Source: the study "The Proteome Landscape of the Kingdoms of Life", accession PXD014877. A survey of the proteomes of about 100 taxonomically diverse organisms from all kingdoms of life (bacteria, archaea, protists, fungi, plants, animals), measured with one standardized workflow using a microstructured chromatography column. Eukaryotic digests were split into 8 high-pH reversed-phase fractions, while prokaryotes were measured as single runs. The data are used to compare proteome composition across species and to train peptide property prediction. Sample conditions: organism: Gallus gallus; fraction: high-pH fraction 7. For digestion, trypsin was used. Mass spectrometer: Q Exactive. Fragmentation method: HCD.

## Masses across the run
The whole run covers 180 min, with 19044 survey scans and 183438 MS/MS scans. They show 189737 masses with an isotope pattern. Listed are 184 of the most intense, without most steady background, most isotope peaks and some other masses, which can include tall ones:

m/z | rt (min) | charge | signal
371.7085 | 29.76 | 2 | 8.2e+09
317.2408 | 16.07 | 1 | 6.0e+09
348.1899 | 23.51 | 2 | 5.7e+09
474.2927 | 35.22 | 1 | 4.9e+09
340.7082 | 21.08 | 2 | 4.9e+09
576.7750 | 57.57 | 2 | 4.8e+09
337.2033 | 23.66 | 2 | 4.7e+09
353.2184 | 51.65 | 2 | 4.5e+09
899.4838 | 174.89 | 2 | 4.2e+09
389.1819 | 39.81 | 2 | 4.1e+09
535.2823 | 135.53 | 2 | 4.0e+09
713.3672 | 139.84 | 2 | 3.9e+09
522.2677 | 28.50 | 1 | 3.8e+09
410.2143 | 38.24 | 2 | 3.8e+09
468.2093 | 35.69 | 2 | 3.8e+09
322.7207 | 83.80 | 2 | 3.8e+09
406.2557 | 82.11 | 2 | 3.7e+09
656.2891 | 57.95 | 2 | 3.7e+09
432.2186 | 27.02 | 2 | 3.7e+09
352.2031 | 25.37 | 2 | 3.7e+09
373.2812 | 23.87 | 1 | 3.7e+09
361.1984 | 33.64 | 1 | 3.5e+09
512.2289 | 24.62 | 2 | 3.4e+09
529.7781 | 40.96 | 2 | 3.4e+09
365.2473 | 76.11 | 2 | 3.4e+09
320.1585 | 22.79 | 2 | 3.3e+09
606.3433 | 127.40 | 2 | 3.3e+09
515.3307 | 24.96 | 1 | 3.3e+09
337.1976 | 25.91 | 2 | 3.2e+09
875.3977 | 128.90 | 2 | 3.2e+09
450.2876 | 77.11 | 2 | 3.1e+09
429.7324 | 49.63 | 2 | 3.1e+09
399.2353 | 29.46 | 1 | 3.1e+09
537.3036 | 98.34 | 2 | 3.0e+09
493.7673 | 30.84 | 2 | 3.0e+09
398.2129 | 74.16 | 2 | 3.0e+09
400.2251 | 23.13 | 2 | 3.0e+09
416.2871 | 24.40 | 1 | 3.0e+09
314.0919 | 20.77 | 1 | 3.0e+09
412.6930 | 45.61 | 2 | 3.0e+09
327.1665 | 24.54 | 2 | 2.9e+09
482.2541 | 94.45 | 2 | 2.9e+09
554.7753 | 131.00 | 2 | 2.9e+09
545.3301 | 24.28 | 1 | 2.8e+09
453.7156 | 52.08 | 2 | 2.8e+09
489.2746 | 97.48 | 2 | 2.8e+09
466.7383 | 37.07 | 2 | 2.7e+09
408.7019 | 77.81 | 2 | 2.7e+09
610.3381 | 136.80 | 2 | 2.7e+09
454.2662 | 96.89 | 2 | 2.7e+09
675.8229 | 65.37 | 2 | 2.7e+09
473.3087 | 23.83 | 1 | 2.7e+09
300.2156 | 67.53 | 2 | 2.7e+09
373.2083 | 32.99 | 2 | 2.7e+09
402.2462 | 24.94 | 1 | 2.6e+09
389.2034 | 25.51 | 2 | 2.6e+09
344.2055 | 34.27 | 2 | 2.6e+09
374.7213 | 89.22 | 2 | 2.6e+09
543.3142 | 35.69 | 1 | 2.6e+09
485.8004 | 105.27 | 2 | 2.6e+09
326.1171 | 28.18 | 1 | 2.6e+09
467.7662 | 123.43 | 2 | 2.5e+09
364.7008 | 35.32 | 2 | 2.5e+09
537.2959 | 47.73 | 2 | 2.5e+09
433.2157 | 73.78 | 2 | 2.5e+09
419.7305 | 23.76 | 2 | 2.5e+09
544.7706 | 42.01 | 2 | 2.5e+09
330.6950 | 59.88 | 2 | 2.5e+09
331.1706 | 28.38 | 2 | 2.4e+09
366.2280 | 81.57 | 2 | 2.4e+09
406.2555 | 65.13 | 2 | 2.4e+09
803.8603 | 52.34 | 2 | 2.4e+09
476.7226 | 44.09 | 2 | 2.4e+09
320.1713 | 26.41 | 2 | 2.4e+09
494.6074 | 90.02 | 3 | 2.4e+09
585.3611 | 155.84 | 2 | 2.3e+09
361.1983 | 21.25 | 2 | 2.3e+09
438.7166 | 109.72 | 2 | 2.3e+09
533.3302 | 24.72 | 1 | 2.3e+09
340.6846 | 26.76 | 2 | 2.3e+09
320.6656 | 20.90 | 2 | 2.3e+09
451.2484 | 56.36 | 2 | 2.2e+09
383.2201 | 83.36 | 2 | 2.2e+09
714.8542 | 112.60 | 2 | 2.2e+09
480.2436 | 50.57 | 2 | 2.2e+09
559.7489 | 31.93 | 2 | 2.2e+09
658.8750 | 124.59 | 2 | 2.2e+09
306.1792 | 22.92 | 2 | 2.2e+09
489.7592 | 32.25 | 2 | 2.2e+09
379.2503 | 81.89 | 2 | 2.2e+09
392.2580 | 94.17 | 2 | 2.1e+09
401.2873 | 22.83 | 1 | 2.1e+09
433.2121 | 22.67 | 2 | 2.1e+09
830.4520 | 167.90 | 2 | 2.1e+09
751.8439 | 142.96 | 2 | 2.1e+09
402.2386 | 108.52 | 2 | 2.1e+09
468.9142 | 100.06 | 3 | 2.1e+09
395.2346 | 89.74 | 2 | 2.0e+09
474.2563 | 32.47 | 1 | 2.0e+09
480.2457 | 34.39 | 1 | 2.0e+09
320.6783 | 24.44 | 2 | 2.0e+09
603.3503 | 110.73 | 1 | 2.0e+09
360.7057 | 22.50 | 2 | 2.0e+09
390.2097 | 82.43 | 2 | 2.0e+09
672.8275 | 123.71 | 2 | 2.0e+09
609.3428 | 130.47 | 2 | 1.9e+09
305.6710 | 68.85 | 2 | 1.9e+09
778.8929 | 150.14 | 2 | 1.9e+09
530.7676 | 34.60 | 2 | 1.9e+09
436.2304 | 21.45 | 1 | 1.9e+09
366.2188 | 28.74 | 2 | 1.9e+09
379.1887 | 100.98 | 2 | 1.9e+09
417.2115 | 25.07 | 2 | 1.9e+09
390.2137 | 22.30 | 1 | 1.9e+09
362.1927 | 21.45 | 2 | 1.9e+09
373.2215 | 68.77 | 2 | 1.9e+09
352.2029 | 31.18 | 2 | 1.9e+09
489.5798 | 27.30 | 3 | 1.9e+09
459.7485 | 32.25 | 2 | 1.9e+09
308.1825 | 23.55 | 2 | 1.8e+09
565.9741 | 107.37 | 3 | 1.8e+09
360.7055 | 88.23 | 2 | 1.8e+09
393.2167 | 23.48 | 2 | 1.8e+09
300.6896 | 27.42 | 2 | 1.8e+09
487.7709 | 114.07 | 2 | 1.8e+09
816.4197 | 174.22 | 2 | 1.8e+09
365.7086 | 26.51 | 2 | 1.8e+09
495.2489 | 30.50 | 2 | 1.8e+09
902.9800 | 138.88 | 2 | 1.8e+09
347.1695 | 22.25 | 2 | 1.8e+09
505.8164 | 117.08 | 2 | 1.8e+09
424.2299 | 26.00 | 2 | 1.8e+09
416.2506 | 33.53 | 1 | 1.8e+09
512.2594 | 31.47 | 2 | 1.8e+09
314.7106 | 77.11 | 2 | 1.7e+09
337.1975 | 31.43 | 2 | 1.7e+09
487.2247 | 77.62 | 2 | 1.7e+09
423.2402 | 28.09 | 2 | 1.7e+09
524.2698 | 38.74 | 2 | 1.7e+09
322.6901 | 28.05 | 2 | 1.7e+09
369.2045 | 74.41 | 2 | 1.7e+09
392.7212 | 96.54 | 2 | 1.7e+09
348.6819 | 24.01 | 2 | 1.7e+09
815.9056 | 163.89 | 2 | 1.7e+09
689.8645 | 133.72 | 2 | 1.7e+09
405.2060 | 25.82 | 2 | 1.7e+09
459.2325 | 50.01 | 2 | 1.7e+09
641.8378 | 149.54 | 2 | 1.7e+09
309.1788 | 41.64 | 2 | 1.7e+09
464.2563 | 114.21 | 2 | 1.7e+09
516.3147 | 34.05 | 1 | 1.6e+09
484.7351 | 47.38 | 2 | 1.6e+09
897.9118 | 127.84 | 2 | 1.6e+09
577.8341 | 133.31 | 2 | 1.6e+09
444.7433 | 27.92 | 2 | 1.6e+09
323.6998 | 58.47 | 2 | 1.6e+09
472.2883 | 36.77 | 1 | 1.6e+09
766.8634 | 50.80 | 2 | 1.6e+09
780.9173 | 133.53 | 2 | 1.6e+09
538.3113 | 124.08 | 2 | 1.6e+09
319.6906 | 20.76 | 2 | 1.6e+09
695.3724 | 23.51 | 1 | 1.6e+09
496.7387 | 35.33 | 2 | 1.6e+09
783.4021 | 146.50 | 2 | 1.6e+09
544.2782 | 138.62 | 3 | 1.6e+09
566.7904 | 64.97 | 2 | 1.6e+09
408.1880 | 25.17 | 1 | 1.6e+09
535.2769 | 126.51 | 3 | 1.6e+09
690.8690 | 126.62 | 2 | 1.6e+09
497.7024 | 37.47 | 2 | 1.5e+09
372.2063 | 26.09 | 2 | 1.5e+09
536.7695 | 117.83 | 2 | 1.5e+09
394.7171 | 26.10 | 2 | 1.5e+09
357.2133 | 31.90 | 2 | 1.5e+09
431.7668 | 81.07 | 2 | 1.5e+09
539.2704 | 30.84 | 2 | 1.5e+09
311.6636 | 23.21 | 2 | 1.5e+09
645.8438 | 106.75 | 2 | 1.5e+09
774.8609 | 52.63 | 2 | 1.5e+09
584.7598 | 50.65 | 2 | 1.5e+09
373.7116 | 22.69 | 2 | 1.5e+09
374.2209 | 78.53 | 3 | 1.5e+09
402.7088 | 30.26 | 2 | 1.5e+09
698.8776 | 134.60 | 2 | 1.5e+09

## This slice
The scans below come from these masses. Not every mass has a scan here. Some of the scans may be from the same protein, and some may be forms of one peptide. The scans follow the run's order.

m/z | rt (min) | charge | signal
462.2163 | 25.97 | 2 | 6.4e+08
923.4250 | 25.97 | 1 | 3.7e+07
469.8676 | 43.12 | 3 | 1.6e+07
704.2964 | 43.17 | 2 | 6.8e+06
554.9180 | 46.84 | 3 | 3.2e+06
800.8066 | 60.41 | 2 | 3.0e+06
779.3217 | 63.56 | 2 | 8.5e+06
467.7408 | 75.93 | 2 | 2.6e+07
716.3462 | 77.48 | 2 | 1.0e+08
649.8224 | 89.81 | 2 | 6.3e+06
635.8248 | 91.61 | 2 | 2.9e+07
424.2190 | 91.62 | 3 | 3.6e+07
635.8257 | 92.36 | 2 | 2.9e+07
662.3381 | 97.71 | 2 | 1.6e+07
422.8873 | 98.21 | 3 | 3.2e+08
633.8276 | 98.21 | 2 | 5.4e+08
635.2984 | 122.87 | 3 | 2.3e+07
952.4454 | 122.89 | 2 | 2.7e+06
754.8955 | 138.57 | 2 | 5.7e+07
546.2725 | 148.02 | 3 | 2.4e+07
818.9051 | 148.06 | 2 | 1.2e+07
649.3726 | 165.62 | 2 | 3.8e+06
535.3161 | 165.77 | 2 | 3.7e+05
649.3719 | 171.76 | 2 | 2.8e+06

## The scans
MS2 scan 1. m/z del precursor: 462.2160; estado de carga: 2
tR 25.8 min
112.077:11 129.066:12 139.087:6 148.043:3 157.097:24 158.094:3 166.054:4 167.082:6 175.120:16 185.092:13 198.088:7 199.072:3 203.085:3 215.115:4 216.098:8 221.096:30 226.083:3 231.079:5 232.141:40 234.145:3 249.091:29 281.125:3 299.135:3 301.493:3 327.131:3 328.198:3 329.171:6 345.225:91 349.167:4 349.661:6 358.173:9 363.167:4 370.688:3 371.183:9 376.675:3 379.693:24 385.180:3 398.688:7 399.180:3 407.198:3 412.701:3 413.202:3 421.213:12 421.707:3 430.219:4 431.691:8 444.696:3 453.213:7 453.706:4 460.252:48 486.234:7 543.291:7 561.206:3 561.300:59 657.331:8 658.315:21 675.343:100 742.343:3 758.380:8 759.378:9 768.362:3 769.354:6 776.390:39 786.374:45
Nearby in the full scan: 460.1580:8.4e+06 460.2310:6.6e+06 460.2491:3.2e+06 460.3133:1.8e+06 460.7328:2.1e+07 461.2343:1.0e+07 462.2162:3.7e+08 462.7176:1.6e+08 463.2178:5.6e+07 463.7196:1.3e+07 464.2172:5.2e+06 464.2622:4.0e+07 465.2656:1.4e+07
What each peak is:
175.120,y1 +R
232.141,y2 +G
345.225,y3 +L
460.252,y4 +D
561.300,y5 +T
675.343,y6 +N
776.390,y7 +T
249.091,b2 +M(+15.99)T
158.094,y1-NH3
215.115,y2-NH3
328.198,y3-NH3
543.291,y5-H2O
657.331,y6-H2O
658.315,y6-NH3
329.171,y6-H2O++
758.380,y7-H2O
379.693,y7-H2O++
185.092,b2-CH4SO
231.079,b2-H2O
299.135,b3-CH4SO
221.096,a2
430.219,precursor-CH4SO++
453.213,precursor-H2O++
453.706,precursor-NH3++
198.088,internal-TN-H2O
216.098,internal-TN
Putative peptide: M(+15.99)TNTDLGR (very high)
From: Ribosomal protein L4 (RPL4, A0A8V0Z4U8)

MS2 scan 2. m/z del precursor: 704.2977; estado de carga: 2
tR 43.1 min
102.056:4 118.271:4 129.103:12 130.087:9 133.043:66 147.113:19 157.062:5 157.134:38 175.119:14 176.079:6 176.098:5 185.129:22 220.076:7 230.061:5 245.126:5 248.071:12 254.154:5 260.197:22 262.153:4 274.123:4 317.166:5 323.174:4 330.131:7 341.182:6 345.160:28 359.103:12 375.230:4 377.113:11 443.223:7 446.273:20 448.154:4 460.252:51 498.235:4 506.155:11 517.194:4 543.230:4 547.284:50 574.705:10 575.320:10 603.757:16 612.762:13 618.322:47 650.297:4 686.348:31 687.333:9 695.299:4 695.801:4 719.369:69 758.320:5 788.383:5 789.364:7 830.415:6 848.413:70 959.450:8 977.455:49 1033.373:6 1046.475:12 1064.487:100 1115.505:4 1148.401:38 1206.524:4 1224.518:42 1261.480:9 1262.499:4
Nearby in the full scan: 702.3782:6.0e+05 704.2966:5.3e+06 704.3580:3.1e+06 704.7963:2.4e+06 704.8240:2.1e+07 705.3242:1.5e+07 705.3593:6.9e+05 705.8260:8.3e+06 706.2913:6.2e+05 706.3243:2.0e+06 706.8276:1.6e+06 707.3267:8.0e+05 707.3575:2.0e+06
What each peak is:
147.113,y1 +K
260.197,y2 +L
375.230,y3 +D
498.235,b4
758.320,b6 +ME
1033.373,b8 +C(+57.02)D
517.194,b8++
1148.401,b9 +D
574.705,b9++
1261.480,b10 +L
129.103,y1-H2O
130.087,y1-NH3
695.299,precursor-H2O++
102.056,E immonium
133.043,C(cam) immonium
695.801,precursor-H2O++ 13C
Putative peptide: PREDMEC(+57.02)DDLK (moderate)
From: Bromodomain adjacent to zinc finger domain protein 1A (BAZ1A, A0A8V0XR86), if the peptide is right

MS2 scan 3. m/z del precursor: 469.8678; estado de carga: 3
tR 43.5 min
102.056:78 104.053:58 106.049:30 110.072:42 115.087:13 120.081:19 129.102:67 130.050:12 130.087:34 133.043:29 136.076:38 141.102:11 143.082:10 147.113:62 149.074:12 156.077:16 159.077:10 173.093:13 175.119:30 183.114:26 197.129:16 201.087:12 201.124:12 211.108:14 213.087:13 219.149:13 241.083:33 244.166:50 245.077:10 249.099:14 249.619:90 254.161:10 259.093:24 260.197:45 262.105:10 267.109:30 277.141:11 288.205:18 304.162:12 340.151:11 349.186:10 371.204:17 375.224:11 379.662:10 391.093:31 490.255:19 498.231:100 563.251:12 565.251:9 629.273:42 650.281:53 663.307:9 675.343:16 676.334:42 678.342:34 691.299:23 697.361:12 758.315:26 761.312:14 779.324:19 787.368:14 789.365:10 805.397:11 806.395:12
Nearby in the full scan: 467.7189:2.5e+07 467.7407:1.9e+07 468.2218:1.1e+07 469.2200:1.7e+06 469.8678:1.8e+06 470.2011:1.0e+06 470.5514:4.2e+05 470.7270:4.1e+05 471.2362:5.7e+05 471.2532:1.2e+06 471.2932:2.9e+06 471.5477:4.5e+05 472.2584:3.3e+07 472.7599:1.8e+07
What each peak is:
147.113,y1 +K
260.197,y2 +L
375.224,y3 +D
490.255,y4 +D
650.281,y5 +C(+57.02)
779.324,y6 +E
254.161,b2 +PR
498.231,b4 +ED
249.619,b4++
629.273,b5 +M
758.315,b6 +E
379.662,b6++
129.102,y1-H2O
130.087,y1-NH3
761.312,y6-H2O
391.093,internal-C(+57.02)DD
102.056,E immonium
104.053,M immonium
133.043,C(cam) immonium
Putative peptide: PREDMEC(+57.02)DDLK (very high)
From: Bromodomain adjacent to zinc finger domain protein 1A (BAZ1A, A0A8V0XR86)

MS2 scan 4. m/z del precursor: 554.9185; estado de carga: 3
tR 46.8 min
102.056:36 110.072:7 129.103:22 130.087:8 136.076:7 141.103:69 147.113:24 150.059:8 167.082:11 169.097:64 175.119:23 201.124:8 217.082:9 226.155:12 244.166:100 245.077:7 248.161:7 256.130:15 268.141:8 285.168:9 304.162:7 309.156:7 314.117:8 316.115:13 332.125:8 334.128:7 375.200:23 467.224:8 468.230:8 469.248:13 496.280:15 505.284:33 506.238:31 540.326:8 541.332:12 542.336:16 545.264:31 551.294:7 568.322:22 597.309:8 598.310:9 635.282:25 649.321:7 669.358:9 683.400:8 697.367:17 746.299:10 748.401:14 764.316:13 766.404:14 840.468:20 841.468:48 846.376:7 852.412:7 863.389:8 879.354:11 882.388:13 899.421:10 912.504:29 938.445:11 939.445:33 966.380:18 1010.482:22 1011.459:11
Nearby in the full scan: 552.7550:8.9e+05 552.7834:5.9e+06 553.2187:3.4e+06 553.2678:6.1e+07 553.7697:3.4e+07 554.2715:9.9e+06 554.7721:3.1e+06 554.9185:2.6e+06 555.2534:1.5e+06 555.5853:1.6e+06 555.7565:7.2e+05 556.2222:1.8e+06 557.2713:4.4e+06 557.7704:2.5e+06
What each peak is:
175.119,y1 +R
304.162,y2 +E
375.200,y3 +A
506.238,y4 +M
635.282,y5 +E
764.316,y6 +E
879.354,y7 +D
966.380,y8 +S
285.168,b2 +QR
469.248,b4 +PS
568.322,b5 +V
697.367,b6 +E
899.421,b8 +SD
268.141,b2-NH3
551.294,b5-NH3
882.388,b8-NH3
540.326,a5
314.117,internal-EMA-H2O
332.125,internal-EMA
102.056,E immonium
Putative peptide: QRPSVESDEEMAER (very high)
From: Bromodomain adjacent to zinc finger domain protein 1A (BAZ1A, A0A8V0XR86)

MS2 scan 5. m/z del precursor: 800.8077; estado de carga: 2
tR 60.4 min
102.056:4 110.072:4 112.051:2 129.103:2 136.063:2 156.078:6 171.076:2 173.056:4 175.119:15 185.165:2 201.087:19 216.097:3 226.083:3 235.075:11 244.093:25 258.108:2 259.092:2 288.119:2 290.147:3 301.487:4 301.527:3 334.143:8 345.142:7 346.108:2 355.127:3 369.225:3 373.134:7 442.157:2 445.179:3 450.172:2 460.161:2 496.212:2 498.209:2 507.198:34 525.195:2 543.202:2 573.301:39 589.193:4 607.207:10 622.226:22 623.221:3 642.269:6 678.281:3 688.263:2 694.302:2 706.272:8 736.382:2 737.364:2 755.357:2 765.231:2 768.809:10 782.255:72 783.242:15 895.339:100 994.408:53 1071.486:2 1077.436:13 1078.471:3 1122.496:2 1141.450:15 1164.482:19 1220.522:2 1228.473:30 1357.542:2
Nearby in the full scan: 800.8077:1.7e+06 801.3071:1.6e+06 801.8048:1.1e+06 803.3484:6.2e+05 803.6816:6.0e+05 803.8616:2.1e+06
What each peak is:
175.119,y1 +R
290.147,y2 +D
450.172,y3 +C(+57.02)
507.198,y4 +G
622.226,y5 +D
782.255,y6 +C(+57.02)
895.339,y7 +L
994.408,y8 +V
1141.450,y9 +M(+15.99)
1228.473,y10 +S
173.056,b2 +GD
244.093,b3 +A
373.134,b4 +E
460.161,b5 +S
607.207,b6 +M(+15.99)
706.272,b7 +V
765.231,y6-NH3
1164.482,y10-CH4SO
226.083,b3-H2O
355.127,b4-H2O
442.157,b5-H2O
543.202,b6-CH4SO
589.193,b6-H2O
642.269,b7-CH4SO
688.263,b7-H2O
755.357,b8-CH4SO
216.097,a3
345.142,a4
678.281,a7
768.809,precursor-CH4SO++
201.087,internal-AE
235.075,internal-SM(+15.99)
288.119,internal-AES
334.143,internal-SM(+15.99)V
102.056,E immonium
Putative peptide: GDAESM(+15.99)VLC(+57.02)DGC(+57.02)DR (very high)
From: Bromodomain adjacent to zinc finger domain protein 1A (BAZ1A, A0A8V0XR86)

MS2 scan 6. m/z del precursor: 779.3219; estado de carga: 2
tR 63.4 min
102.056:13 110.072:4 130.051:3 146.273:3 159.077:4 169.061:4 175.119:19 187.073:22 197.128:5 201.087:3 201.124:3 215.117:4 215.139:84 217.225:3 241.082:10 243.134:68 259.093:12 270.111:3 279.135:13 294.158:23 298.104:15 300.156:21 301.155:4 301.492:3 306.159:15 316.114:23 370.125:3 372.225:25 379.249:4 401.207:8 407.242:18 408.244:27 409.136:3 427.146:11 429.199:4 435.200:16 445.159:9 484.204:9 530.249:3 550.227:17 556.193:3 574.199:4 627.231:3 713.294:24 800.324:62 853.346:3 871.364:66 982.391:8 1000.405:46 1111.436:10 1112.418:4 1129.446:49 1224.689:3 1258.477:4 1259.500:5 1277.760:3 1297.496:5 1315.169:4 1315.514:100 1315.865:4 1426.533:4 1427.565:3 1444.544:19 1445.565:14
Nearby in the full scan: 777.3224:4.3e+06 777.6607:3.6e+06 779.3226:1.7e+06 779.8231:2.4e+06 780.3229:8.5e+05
What each peak is:
175.119,y1 +R
306.159,y2 +M
435.200,y3 +E
550.227,y4 +D
713.294,y5 +Y
800.324,y6 +S
871.364,y7 +A
1000.405,y8 +E
1129.446,y9 +E
1258.477,y10 +E
1315.514,y11 +G
1444.544,y12 +E
243.134,b2 +IE
300.156,b3 +G
429.199,b4 +E
853.346,y7-H2O
982.391,y8-H2O
1111.436,y9-H2O
1112.418,y9-NH3
1297.496,y11-H2O
1426.533,y12-H2O
215.139,a2
401.207,a4
159.077,internal-AS
169.061,internal-EG-H2O
187.073,internal-EG
201.087,internal-EA
241.082,internal-EE-H2O
259.093,internal-EE
298.104,internal-EGE-H2O
316.114,internal-EGE
445.159,internal-EGEE
102.056,E immonium
Putative peptide: IEGEEEASYDEMR (very high)
From: Bromodomain adjacent to zinc finger domain protein 1A (BAZ1A, A0A8V0XR86)

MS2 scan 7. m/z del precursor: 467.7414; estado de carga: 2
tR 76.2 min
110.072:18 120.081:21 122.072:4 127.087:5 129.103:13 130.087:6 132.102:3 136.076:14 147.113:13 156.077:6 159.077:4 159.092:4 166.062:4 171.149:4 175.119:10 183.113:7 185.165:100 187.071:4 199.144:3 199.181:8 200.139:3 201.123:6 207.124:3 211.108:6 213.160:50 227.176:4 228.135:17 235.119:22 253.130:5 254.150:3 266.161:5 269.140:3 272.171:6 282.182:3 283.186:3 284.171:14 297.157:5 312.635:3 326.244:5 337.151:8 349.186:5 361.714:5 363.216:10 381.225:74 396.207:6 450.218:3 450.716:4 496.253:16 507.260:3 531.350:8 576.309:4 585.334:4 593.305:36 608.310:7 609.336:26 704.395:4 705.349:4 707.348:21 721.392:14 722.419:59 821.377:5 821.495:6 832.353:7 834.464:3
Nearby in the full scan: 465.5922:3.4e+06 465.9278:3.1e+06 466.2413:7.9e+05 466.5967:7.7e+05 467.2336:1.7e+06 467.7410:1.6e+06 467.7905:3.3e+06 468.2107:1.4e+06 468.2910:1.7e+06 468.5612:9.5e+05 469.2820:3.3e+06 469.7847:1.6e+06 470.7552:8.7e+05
What each peak is:
175.119,y1 +R
349.186,y3 +SS
496.253,y4 +F
593.305,y5 +P
297.157,y5++
707.348,y6 +N
228.135,b2 +LN
211.108,b2-NH3
200.139,a2
120.081,F immonium
Putative peptide: LNNPFSSR (very high)
From: Bromodomain adjacent to zinc finger domain protein 1A (BAZ1A, A0A8V0XR86)

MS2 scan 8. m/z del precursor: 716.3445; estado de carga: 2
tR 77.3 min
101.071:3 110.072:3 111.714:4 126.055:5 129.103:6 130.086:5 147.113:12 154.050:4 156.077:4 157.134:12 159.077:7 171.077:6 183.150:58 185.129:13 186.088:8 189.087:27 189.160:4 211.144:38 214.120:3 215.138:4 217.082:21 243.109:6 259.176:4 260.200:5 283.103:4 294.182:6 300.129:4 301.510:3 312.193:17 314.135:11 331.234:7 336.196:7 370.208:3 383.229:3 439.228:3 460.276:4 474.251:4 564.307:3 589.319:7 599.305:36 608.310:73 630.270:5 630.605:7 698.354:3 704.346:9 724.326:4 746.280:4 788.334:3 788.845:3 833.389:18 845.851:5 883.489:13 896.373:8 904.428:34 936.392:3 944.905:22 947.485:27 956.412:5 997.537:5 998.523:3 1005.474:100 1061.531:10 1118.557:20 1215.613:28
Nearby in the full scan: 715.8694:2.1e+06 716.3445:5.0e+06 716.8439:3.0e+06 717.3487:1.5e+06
What each peak is:
147.113,y1 +K
260.200,y2 +L
331.234,y3 +A
460.276,y4 +E
589.319,y5 +E
704.346,y6 +D
833.389,y7 +E
904.428,y8 +A
1005.474,y9 +T
1118.557,y10 +L
1215.613,y11 +P
608.310,y11++
217.082,b2 +SE
314.135,b3 +P
599.305,b6 +LTA
129.103,y1-H2O
130.086,y1-NH3
189.087,a2
157.134,internal-AL-CO
183.150,internal-PL-CO
185.129,internal-AL
211.144,internal-PL
215.138,internal-LT
294.182,internal-PLT-H2O
312.193,internal-PLT
383.229,internal-PLTA
Putative peptide: SEPLTAEDEEALK (very high)
From: Bromodomain adjacent to zinc finger domain protein 1A (BAZ1A, A0A8V0XR86)

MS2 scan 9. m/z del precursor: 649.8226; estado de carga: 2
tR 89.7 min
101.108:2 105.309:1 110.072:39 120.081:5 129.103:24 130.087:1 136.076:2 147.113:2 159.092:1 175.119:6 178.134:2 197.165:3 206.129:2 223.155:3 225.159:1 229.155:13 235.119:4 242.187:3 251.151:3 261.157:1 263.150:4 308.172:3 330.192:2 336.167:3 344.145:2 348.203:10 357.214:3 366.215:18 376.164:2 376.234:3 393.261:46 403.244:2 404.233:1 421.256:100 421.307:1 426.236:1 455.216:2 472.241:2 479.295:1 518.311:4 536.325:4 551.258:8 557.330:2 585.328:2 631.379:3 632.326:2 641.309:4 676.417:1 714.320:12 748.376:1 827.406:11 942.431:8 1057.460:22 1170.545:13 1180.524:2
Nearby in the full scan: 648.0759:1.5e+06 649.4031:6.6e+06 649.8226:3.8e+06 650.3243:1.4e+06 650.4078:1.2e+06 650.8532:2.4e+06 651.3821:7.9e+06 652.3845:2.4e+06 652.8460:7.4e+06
What each peak is:
175.119,y1 +R
551.258,y4 +GTW(+31.99)
714.320,y5 +Y
827.406,y6 +L
942.431,y7 +D
1057.460,y8 +D
1170.545,y9 +L
242.187,b2 +KL
357.214,b3 +D
472.241,b4 +D
585.328,b5 +L
376.164,y2-NH3
225.159,b2-NH3
455.216,b4-NH3
101.108,a1
557.330,a5
641.309,precursor-NH3++
344.145,internal-LDD
136.076,Y immonium
159.092,W immonium
Putative peptide: KLDDLYGTW(+31.99)R (high)
From: Ribosomal protein L4 (RPL4, A0A8V0Z4U8)

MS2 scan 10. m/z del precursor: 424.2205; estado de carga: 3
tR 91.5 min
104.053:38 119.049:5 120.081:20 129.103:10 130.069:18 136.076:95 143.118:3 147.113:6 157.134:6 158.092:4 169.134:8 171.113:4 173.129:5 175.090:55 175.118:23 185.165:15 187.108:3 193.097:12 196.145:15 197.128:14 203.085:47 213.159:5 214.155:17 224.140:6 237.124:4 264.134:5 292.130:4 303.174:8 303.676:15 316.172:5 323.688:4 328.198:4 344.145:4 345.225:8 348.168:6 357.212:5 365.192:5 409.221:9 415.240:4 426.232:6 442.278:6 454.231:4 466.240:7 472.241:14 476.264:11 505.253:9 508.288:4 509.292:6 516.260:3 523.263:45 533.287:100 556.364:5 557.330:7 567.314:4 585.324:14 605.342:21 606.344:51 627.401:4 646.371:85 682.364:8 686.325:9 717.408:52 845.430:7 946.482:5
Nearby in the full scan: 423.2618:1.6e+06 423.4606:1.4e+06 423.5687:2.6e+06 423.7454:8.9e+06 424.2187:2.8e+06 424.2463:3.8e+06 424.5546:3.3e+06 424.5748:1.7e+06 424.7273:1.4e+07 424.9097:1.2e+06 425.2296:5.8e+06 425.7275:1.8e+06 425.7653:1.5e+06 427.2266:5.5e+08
Relative to scan 9, this peptide measures about 27.99 Da lighter. Recurring here: that scan's b3, b4, b5 and y1. Shifted by that mass: that scan's y4 to 523.263, y5 to 686.325.
What each peak is:
175.118,y1 +R
365.192,y2 +W(+3.99)
466.240,y3 +T
523.263,y4 +G
686.325,y5 +Y
357.212,b3 +KLD
472.241,b4 +D
585.324,b5 +L
158.092,y1-NH3
348.168,y2-NH3
505.253,y4-H2O
454.231,b4-H2O
567.314,b5-H2O
557.330,a5
344.145,internal-LDD
136.076,Y immonium
Putative peptide: KLDDLYGTW(+3.99)R (high)
From: Ribosomal protein L4 (RPL4, A0A8V0Z4U8)

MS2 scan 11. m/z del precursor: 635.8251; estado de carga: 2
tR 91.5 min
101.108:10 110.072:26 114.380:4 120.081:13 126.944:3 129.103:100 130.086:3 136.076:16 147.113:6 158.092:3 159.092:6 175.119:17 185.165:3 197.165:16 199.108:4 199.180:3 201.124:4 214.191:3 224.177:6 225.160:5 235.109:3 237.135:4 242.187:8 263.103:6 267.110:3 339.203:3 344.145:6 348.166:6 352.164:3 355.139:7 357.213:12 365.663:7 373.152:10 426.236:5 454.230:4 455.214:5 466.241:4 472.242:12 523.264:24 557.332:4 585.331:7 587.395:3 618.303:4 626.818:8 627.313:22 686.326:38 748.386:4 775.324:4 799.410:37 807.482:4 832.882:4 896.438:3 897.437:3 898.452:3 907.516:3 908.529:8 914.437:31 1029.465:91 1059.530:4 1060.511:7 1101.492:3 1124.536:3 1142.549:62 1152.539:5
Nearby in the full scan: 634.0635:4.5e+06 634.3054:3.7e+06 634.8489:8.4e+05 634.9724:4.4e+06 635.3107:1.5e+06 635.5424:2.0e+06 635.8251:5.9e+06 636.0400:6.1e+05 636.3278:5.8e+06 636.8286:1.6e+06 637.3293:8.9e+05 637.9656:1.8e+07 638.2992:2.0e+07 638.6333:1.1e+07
Same neutral mass as scan 10, at another charge and at about the same time. Recurring here: that scan's b3, b4, y1, y3, y4 and y5.
What each peak is:
175.119,y1 +R
466.241,y3 +TW(+3.99)
523.264,y4 +G
686.326,y5 +Y
799.410,y6 +L
914.437,y7 +D
1029.465,y8 +D
1142.549,y9 +L
242.187,b2 +KL
357.213,b3 +D
472.242,b4 +D
748.386,b6 +LY
158.092,y1-NH3
348.166,y2-NH3
1124.536,y9-H2O
224.177,b2-H2O
225.160,b2-NH3
339.203,b3-H2O
454.230,b4-H2O
455.214,b4-NH3
101.108,a1
214.191,a2
626.818,precursor-H2O++
627.313,precursor-NH3++
344.145,internal-LDD
136.076,Y immonium
159.092,W immonium
Putative peptide: KLDDLYGTW(+3.99)R (high)
From: Ribosomal protein L4 (RPL4, A0A8V0Z4U8)

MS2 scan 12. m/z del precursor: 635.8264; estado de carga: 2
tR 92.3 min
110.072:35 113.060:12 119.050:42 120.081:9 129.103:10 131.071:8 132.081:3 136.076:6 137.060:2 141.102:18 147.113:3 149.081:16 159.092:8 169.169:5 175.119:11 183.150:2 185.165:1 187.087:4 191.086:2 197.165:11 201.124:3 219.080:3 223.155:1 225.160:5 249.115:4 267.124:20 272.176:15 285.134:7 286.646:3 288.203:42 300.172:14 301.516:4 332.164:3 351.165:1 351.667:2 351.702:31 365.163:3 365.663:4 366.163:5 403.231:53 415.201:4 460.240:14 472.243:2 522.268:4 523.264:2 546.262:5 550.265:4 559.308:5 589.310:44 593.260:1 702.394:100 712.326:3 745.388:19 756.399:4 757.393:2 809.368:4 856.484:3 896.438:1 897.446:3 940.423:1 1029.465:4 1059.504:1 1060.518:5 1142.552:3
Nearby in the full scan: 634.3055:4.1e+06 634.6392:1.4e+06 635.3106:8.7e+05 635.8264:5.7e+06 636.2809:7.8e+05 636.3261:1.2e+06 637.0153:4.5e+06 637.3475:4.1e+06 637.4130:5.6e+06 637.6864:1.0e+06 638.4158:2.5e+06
What each peak is:
175.119,y1 +R
523.264,y4 +GTW(+3.99)
1029.465,y8
1142.552,y9 +L
472.243,b4
896.438,y7-H2O
225.160,b2-NH3
136.076,Y immonium
159.092,W immonium
Putative peptide: KLDDLYGTW(+3.99)R (low)
From: Ribosomal protein L4 (RPL4, A0A8V0Z4U8), if the peptide is right

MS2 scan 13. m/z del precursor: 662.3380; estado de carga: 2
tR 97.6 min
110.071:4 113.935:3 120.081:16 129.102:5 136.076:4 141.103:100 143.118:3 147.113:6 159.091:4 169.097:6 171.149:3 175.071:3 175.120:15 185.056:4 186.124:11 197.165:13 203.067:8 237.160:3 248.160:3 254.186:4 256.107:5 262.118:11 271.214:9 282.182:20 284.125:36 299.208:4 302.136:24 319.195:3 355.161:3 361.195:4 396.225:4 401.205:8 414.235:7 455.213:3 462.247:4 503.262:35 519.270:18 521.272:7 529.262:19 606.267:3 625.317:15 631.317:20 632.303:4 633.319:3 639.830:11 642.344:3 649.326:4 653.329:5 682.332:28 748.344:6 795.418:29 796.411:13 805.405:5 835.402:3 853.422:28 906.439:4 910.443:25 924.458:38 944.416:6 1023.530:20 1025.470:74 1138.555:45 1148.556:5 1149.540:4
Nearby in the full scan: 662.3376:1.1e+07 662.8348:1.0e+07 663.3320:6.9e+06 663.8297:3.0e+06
What each peak is:
175.120,y1 +R
361.195,y2 +W
462.247,y3 +T
519.270,y4 +G
682.332,y5 +Y
795.418,y6 +L
910.443,y7 +D
1025.470,y8 +D
1138.555,y9 +L
299.208,b2 +K(+57.02)L
414.235,b3 +D
529.262,b4 +D
642.344,b5 +L
805.405,b6 +Y
282.182,b2-NH3
396.225,b3-H2O
625.317,b5-NH3
271.214,a2
653.329,precursor-H2O++
136.076,Y immonium
159.091,W immonium
Putative peptide: K(+57.02)LDDLYGTWR (moderate); else (+57.02)-KLDDLYGTWR (very low)
From: Ribosomal protein L4 (RPL4, A0A8V0Z4U8)

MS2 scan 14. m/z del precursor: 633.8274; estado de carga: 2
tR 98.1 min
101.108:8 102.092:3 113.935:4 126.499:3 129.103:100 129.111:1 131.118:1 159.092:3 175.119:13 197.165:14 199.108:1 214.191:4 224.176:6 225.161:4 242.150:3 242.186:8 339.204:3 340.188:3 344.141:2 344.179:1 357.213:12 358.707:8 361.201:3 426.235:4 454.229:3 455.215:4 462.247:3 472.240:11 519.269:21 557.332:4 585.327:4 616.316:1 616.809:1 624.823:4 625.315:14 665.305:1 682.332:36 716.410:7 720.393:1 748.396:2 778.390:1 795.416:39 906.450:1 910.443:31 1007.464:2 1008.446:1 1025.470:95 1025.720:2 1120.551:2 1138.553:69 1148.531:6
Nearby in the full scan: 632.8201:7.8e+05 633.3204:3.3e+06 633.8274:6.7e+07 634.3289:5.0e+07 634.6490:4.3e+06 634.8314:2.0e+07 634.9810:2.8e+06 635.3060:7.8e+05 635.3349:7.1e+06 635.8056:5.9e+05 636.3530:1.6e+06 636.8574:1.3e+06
Relative to scan 11, this peptide measures about 4.00 Da lighter. The peaks in common include that scan's b2, b3, b4 and y1. Shifted by that mass: that scan's y3 to 462.247, y4 to 519.269, y5 to 682.332, y6 to 795.416, y7 to 910.443.
What each peak is:
175.119,y1 +R
361.201,y2 +W
462.247,y3 +T
519.269,y4 +G
682.332,y5 +Y
795.416,y6 +L
910.443,y7 +D
1025.470,y8 +D
1138.553,y9 +L
242.186,b2 +KL
357.213,b3 +D
472.240,b4 +D
585.327,b5 +L
906.450,b8 +YGT
665.305,y5-NH3
778.390,y6-NH3
1007.464,y8-H2O
1008.446,y8-NH3
1120.551,y9-H2O
224.176,b2-H2O
225.161,b2-NH3
339.204,b3-H2O
340.188,b3-NH3
454.229,b4-H2O
455.215,b4-NH3
101.108,a1
214.191,a2
557.332,a5
624.823,precursor-H2O++
625.315,precursor-NH3++
159.092,W immonium
Putative peptide: KLDDLYGTWR (very high)
From: Ribosomal protein L4 (RPL4, A0A8V0Z4U8)

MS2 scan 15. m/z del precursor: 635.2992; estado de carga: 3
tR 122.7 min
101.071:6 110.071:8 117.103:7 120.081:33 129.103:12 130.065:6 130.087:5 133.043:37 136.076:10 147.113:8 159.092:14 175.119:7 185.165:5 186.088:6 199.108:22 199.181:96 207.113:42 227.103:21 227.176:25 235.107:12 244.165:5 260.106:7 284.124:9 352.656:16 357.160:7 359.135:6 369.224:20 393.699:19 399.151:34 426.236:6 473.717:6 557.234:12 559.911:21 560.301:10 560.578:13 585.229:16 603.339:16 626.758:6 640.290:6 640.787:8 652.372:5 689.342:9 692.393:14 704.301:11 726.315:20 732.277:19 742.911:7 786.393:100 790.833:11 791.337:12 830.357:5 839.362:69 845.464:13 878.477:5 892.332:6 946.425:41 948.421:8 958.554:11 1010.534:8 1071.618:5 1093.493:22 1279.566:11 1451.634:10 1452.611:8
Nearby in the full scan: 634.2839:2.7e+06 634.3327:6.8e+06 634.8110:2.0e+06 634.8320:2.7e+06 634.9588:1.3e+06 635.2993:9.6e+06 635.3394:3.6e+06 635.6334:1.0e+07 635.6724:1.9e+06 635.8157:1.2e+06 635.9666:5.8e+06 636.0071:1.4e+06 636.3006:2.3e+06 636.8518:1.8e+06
What each peak is:
147.113,y1 +K
244.165,y2 +P
560.301,y4 +C(+57.02)R
689.342,y5 +E
786.393,y6 +P
393.699,y6++
946.425,y7 +C(+57.02)
473.717,y7++
1093.493,y8 +F
1279.566,y9 +W
640.290,y9++
1451.634,y11 +GD
726.315,y11++
790.833,y12++ +E
839.362,y13++ +P
559.911,y13+++
227.176,b2 +II
129.103,y1-H2O
130.087,y1-NH3
830.357,y13-H2O++
199.181,a2
199.108,internal-PE-CO
227.103,internal-PE
284.124,internal-PEG
359.135,internal-GDW
399.151,internal-PEGD
585.229,internal-PEGDW
120.081,F immonium
133.043,C(cam) immonium
159.092,W immonium
640.787,y9++ 13C
791.337,y12++ 13C
Putative peptide: IIPEGDWFC(+57.02)PEC(+57.02)RPK (very high)
From: Bromodomain adjacent to zinc finger domain protein 1A (BAZ1A, A0A8V0XR86)
Another precursor seems to contribute: SFGQTPSQLLIEPHPPR (3+), giving y1 175.119, b2 235.107, y3 369.224, y5 603.339, y7 845.464, y8 958.554

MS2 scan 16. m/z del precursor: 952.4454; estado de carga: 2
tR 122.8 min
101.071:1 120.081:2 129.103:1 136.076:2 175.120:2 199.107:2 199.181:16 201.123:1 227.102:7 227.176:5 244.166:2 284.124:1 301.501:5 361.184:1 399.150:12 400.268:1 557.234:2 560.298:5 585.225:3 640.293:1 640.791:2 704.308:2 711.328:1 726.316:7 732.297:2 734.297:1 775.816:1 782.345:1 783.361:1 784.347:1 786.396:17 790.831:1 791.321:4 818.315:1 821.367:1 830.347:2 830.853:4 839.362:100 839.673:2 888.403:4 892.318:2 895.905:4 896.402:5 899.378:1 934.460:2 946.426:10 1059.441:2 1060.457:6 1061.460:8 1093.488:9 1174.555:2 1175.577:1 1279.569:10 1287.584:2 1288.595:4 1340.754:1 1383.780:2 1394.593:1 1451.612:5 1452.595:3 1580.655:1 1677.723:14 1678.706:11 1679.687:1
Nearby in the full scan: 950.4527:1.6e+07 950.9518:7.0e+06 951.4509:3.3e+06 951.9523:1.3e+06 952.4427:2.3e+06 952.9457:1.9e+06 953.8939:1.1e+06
Same neutral mass as scan 15, in a different charge state and at about the same time. Shared peaks include scan 15's y7, y8, y9, y9++, y11, y11++, y12++ and y13++.
What each peak is:
244.166,y2 +PK
400.268,y3 +R
560.298,y4 +C(+57.02)
786.396,y6 +PE
946.426,y7 +C(+57.02)
1093.488,y8 +F
1279.569,y9 +W
640.293,y9++
1394.593,y10 +D
1451.612,y11 +G
726.316,y11++
1580.655,y12 +E
790.831,y12++
1677.723,y13 +P
839.362,y13++
895.905,y14++ +I
227.176,b2 +II
830.853,b13++
129.103,y1-H2O
830.347,y13-H2O++
199.181,a2
199.107,internal-PE-CO
227.102,internal-PE
284.124,internal-PEG
399.150,internal-PEGD
732.297,internal-PEGDWF
120.081,F immonium
896.402,y14++ 13C
Putative peptide: IIPEGDWFC(+57.02)PEC(+57.02)RPK (very high)
From: Bromodomain adjacent to zinc finger domain protein 1A (BAZ1A, A0A8V0XR86)

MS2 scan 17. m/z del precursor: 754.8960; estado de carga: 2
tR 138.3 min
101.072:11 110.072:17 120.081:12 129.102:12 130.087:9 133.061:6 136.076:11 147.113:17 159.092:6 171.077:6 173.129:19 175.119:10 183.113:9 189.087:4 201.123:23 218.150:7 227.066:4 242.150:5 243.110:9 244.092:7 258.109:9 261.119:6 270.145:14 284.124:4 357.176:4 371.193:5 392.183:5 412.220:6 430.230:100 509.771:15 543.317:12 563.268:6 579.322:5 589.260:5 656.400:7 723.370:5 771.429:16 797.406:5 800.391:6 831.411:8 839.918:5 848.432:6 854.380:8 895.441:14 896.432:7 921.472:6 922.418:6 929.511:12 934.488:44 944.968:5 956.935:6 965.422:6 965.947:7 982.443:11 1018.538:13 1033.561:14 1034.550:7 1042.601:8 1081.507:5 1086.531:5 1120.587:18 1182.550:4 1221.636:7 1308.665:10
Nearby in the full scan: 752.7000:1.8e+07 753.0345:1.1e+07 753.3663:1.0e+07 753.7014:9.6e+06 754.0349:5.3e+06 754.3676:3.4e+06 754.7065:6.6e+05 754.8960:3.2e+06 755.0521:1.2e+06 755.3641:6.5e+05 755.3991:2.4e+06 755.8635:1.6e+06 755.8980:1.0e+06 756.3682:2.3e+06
What each peak is:
147.113,y1 +K
430.230,y4 +PGE
543.317,y5 +L
656.400,y6 +L
771.429,y7 +D
934.488,y8 +Y
1033.561,y9 +V
1120.587,y10 +S
1221.636,y11 +T
1308.665,y12 +S
201.123,b2 +LS
129.102,y1-H2O
130.087,y1-NH3
412.220,y4-H2O
183.113,b2-H2O
270.145,b3-H2O
371.193,b4-H2O
173.129,a2
171.077,internal-ST-H2O
189.087,internal-ST
284.124,internal-PGE
392.183,internal-YDL
136.076,Y immonium
Putative peptide: LSSTSVYDLLPGEK (very high)
From: Bromodomain adjacent to zinc finger domain protein 1A (BAZ1A, A0A8V0XR86)

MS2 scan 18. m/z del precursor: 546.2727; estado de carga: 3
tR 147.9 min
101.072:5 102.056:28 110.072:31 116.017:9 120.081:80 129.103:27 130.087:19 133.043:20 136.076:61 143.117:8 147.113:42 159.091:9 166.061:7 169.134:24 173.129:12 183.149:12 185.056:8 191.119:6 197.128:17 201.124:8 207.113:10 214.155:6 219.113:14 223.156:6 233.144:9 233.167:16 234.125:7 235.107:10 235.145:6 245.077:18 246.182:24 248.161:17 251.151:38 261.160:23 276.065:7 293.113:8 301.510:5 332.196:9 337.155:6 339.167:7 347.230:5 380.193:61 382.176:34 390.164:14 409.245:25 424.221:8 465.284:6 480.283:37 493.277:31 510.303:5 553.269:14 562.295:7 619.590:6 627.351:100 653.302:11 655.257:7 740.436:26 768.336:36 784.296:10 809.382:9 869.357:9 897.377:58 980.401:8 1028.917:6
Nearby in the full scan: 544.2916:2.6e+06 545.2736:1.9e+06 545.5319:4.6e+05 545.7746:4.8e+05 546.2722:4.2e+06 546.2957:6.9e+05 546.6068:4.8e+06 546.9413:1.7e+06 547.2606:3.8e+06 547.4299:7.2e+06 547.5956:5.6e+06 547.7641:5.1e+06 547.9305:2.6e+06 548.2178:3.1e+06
What each peak is:
147.113,y1 +K
246.182,y2 +V
409.245,y3 +Y
480.283,y4 +A
627.351,y5 +F
740.436,y6 +I
251.151,b2 +LH
380.193,b3 +E
493.277,b4 +I
653.302,b5 +C(+57.02)
768.336,b6 +D
897.377,b7 +E
129.103,y1-H2O
130.087,y1-NH3
223.156,a2
465.284,a4
191.119,internal-FA-CO
207.113,internal-AY-CO
219.113,internal-FA
233.167,internal-IF-CO
235.107,internal-AY
245.077,internal-DE
261.160,internal-IF
276.065,internal-C(+57.02)D
332.196,internal-IFA
382.176,internal-FAY
102.056,E immonium
110.072,H immonium
120.081,F immonium
133.043,C(cam) immonium
136.076,Y immonium
Putative peptide: LHEIC(+57.02)DEIFAYVK (very high)
From: Bromodomain adjacent to zinc finger domain protein 1A (BAZ1A, A0A8V0XR86)

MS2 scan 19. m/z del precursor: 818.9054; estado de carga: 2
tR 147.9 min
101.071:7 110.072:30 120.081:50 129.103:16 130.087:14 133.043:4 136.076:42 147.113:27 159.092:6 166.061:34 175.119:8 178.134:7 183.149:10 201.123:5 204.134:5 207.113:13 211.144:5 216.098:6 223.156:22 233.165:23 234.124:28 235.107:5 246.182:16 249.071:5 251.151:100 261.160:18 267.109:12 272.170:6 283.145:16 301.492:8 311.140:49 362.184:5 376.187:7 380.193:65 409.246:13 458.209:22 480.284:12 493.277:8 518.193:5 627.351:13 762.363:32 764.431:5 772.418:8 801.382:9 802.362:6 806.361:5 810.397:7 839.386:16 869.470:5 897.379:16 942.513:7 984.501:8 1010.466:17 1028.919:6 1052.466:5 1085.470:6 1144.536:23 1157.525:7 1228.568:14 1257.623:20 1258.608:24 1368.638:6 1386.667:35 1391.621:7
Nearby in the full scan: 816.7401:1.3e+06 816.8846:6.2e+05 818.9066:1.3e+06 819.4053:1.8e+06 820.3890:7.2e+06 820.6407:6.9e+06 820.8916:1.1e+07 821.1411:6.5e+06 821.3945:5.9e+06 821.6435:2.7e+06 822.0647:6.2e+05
Same neutral mass as scan 18, in a different charge state and at about the same time. Shared peaks include that scan's b3, b4, b7, y1, y2, y3, y4 and y5.
What each peak is:
147.113,y1 +K
246.182,y2 +V
409.246,y3 +Y
480.284,y4 +A
627.351,y5 +F
869.470,y7 +EI
984.501,y8 +D
1144.536,y9 +C(+57.02)
1257.623,y10 +I
1386.667,y11 +E
762.363,y12++ +H
251.151,b2 +LH
380.193,b3 +E
493.277,b4 +I
897.379,b7 +C(+57.02)DE
1010.466,b8 +I
1157.525,b9 +F
1228.568,b10 +A
1391.621,b11 +Y
129.103,y1-H2O
130.087,y1-NH3
1368.638,y11-H2O
362.184,b3-H2O
223.156,a2
810.397,precursor-NH3++
207.113,internal-AY-CO
233.165,internal-IF-CO
235.107,internal-AY
261.160,internal-IF
267.109,internal-HE
518.193,internal-EIC(+57.02)D
110.072,H immonium
120.081,F immonium
133.043,C(cam) immonium
136.076,Y immonium
Putative peptide: LHEIC(+57.02)DEIFAYVK (very high)
From: Bromodomain adjacent to zinc finger domain protein 1A (BAZ1A, A0A8V0XR86)

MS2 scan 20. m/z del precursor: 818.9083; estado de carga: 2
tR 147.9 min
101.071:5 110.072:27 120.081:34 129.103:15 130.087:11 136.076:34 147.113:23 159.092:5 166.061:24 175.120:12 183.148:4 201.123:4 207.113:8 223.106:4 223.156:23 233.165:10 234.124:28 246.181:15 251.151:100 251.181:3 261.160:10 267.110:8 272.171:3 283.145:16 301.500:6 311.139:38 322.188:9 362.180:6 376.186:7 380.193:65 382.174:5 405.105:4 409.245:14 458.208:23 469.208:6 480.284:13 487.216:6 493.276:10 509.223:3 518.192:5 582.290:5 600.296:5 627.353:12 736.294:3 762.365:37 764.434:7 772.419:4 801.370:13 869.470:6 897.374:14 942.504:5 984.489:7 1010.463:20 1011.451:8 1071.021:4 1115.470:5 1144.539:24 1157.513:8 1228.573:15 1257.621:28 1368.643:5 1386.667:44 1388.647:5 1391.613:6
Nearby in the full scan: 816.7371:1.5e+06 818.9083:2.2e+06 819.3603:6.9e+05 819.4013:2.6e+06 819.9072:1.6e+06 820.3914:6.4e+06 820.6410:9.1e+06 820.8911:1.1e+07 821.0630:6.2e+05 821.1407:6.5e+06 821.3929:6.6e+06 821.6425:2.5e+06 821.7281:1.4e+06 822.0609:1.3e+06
The same neutral mass as scan 18, at another charge and at about the same time. Shared peaks include that scan's b3, b4, b7, y1, y2, y3, y4 and y5.
What each peak is:
147.113,y1 +K
246.181,y2 +V
409.245,y3 +Y
480.284,y4 +A
627.353,y5 +F
869.470,y7 +EI
984.489,y8 +D
1144.539,y9 +C(+57.02)
1257.621,y10 +I
1386.667,y11 +E
762.365,y12++ +H
251.151,b2 +LH
380.193,b3 +E
493.276,b4 +I
897.374,b7 +C(+57.02)DE
1010.463,b8 +I
1157.513,b9 +F
1228.573,b10 +A
1391.613,b11 +Y
129.103,y1-H2O
130.087,y1-NH3
1368.643,y11-H2O
362.180,b3-H2O
223.156,a2
233.165,internal-IF-CO
261.160,internal-IF
267.110,internal-HE
382.174,internal-FAY
405.105,internal-C(+57.02)DE
518.192,internal-EIC(+57.02)D
110.072,H immonium
120.081,F immonium
136.076,Y immonium
Putative peptide: LHEIC(+57.02)DEIFAYVK (very high)
From: Bromodomain adjacent to zinc finger domain protein 1A (BAZ1A, A0A8V0XR86)

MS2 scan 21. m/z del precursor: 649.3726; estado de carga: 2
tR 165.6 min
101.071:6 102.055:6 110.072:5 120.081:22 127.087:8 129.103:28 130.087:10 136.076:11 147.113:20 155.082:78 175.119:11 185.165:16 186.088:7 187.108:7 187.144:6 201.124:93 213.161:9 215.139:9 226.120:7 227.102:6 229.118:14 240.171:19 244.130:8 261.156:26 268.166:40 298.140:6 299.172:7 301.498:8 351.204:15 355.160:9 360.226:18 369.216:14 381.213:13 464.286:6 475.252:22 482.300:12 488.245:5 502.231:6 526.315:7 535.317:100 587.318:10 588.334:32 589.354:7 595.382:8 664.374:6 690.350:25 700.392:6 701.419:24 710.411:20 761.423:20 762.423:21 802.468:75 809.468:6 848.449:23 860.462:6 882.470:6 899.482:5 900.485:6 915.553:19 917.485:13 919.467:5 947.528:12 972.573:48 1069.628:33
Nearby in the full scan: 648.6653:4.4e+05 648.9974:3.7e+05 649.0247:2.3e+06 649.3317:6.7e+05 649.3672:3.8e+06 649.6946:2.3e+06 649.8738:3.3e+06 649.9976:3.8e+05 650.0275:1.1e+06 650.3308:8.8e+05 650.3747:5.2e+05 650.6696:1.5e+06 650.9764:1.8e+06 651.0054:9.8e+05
What each peak is:
147.113,y1 +K
261.156,y2 +N
360.226,y3 +V
475.252,y4 +D
588.334,y5 +L
701.419,y6 +L
802.468,y7 +T
915.553,y8 +I
972.573,y9 +G
1069.628,y10 +P
535.317,y10++
229.118,b2 +N(+0.98)I
710.411,b7
129.103,y1-H2O
130.087,y1-NH3
244.130,y2-NH3
526.315,y10-H2O++
201.124,a2
127.087,internal-PG-CO
155.082,internal-PG
187.144,internal-IT-CO
215.139,internal-IT
268.166,internal-IPG
369.216,internal-PGIT
482.300,internal-PGITL
595.382,internal-PGITLL
Putative peptide: N(+0.98)IPGITLLDVNK (very high)
From: Ribosomal protein L4 (RPL4, A0A8V0Z4U8)

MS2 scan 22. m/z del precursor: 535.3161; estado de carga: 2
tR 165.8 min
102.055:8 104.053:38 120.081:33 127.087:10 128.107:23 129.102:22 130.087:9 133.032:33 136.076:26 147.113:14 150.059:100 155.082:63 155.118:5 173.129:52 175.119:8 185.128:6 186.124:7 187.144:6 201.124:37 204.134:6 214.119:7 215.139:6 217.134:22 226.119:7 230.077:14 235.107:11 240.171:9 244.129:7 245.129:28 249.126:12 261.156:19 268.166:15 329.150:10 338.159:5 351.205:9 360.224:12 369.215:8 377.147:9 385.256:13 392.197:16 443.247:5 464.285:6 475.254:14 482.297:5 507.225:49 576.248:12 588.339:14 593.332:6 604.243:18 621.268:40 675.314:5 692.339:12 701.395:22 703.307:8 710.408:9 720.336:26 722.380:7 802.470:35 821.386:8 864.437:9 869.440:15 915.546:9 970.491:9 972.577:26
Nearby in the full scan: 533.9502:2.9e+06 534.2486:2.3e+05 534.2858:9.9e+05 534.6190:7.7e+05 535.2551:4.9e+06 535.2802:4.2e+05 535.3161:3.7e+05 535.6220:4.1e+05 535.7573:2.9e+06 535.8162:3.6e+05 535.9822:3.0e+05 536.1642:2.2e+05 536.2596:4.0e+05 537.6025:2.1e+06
Against scan 21, the neutral mass is about 228.11 Da lighter. Recurring here: that scan's y1, y2, y3, y4, y5, y7, y8 and y9. Shifted by that mass: that scan's b7 to 482.297 (b5 here).
What each peak is:
147.113,y1 +K
261.156,y2 +N
360.224,y3 +V
475.254,y4 +D
588.339,y5 +L
802.470,y7 +TL
915.546,y8 +I
972.577,y9 +G
155.082,b2 +PG
268.166,b3 +I
369.215,b4 +T
482.297,b5 +L
710.408,b7 +LD
129.102,y1-H2O
130.087,y1-NH3
244.129,y2-NH3
351.205,b4-H2O
464.285,b5-H2O
127.087,a2
240.171,a3
443.247,internal-TLLD
Putative peptide: PGITLLDVNK (very high)
From: Ribosomal protein L4 (RPL4, A0A8V0Z4U8)

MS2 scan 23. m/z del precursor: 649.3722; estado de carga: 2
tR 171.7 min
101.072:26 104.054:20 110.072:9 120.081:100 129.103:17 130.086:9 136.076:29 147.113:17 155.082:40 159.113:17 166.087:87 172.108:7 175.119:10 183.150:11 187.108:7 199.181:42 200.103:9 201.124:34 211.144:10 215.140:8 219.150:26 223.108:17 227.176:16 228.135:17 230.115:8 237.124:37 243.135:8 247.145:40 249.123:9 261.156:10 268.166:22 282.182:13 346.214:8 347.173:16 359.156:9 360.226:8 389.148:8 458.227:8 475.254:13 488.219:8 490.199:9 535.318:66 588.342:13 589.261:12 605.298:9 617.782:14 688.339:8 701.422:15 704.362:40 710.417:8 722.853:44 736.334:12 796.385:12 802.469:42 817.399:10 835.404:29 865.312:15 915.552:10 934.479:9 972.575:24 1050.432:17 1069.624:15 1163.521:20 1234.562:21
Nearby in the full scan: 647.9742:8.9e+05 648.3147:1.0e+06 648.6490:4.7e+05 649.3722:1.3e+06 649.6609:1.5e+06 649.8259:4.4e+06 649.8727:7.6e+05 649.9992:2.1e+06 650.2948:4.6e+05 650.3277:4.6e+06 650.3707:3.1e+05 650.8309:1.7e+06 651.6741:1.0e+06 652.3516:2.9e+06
Same precursor as scan 21, but 6 min later. The peaks in common include scan 21's y4, y5, y6, y7, y8, y9, y10 and y10++.
What each peak is:
147.113,y1 +K
261.156,y2 +N
360.226,y3 +V
475.254,y4 +D
588.342,y5 +L
701.422,y6 +L
802.469,y7 +T
915.552,y8 +I
972.575,y9 +G
1069.624,y10 +P
535.318,y10++
710.417,b7
129.103,y1-H2O
130.086,y1-NH3
458.227,y4-NH3
201.124,a2
268.166,internal-IPG
Putative peptide: N(+0.98)IPGITLLDVNK (high); else NIPGITLLDVNK picked at isotope +1 (very low)
From: Ribosomal protein L4 (RPL4, A0A8V0Z4U8)

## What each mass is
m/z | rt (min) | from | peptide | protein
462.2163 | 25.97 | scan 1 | M(+15.99)TNTDLGR | RPL4
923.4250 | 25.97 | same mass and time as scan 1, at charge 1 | M(+15.99)TNTDLGR | RPL4
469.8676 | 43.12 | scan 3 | PREDMEC(+57.02)DDLK | BAZ1A
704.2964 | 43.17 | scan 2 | PREDMEC(+57.02)DDLK (uncertain) | BAZ1A, if the peptide is right
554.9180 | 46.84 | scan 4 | QRPSVESDEEMAER | BAZ1A
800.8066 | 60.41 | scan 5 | GDAESM(+15.99)VLC(+57.02)DGC(+57.02)DR | BAZ1A
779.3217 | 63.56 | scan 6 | IEGEEEASYDEMR | BAZ1A
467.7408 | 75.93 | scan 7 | LNNPFSSR | BAZ1A
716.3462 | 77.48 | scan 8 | SEPLTAEDEEALK | BAZ1A
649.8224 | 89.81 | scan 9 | KLDDLYGTW(+31.99)R | RPL4
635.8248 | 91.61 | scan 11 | KLDDLYGTW(+3.99)R | RPL4
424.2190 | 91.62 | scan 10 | KLDDLYGTW(+3.99)R | RPL4
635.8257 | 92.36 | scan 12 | KLDDLYGTW(+3.99)R (only a guess) | RPL4, if the peptide is right
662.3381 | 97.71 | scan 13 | K(+57.02)LDDLYGTWR (site uncertain) | RPL4
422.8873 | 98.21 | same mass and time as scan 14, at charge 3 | KLDDLYGTWR | RPL4
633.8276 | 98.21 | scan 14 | KLDDLYGTWR | RPL4
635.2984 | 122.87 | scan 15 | IIPEGDWFC(+57.02)PEC(+57.02)RPK | BAZ1A
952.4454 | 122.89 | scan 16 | IIPEGDWFC(+57.02)PEC(+57.02)RPK | BAZ1A
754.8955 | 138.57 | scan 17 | LSSTSVYDLLPGEK | BAZ1A
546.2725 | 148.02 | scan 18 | LHEIC(+57.02)DEIFAYVK | BAZ1A
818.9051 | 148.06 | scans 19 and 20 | LHEIC(+57.02)DEIFAYVK | BAZ1A
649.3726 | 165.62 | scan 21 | N(+0.98)IPGITLLDVNK | RPL4
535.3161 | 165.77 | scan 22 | PGITLLDVNK | RPL4
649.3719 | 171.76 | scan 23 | N(+0.98)IPGITLLDVNK | RPL4

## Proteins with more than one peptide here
- Scans 1, 9, 10, 11, 13, 14, 21, 22 and 23: 4 peptides of Ribosomal protein L4 (RPL4, A0A8V0Z4U8). These scans cover residues 224-235, 260-269 and 285-292 of its 422 residues. Scan 12 may belong here too.
- Scans 3, 4, 5, 6, 7, 8, 15, 16, 17, 18, 19 and 20: 9 peptides of Bromodomain adjacent to zinc finger domain protein 1A (BAZ1A, A0A8V0XR86). These scans cover residues 101-113, 399-409, 601-614, 767-779, 1162-1175, 1188-1202, 1212-1238 and 1282-1289 of its 1563 residues. Scan 2 may belong here too.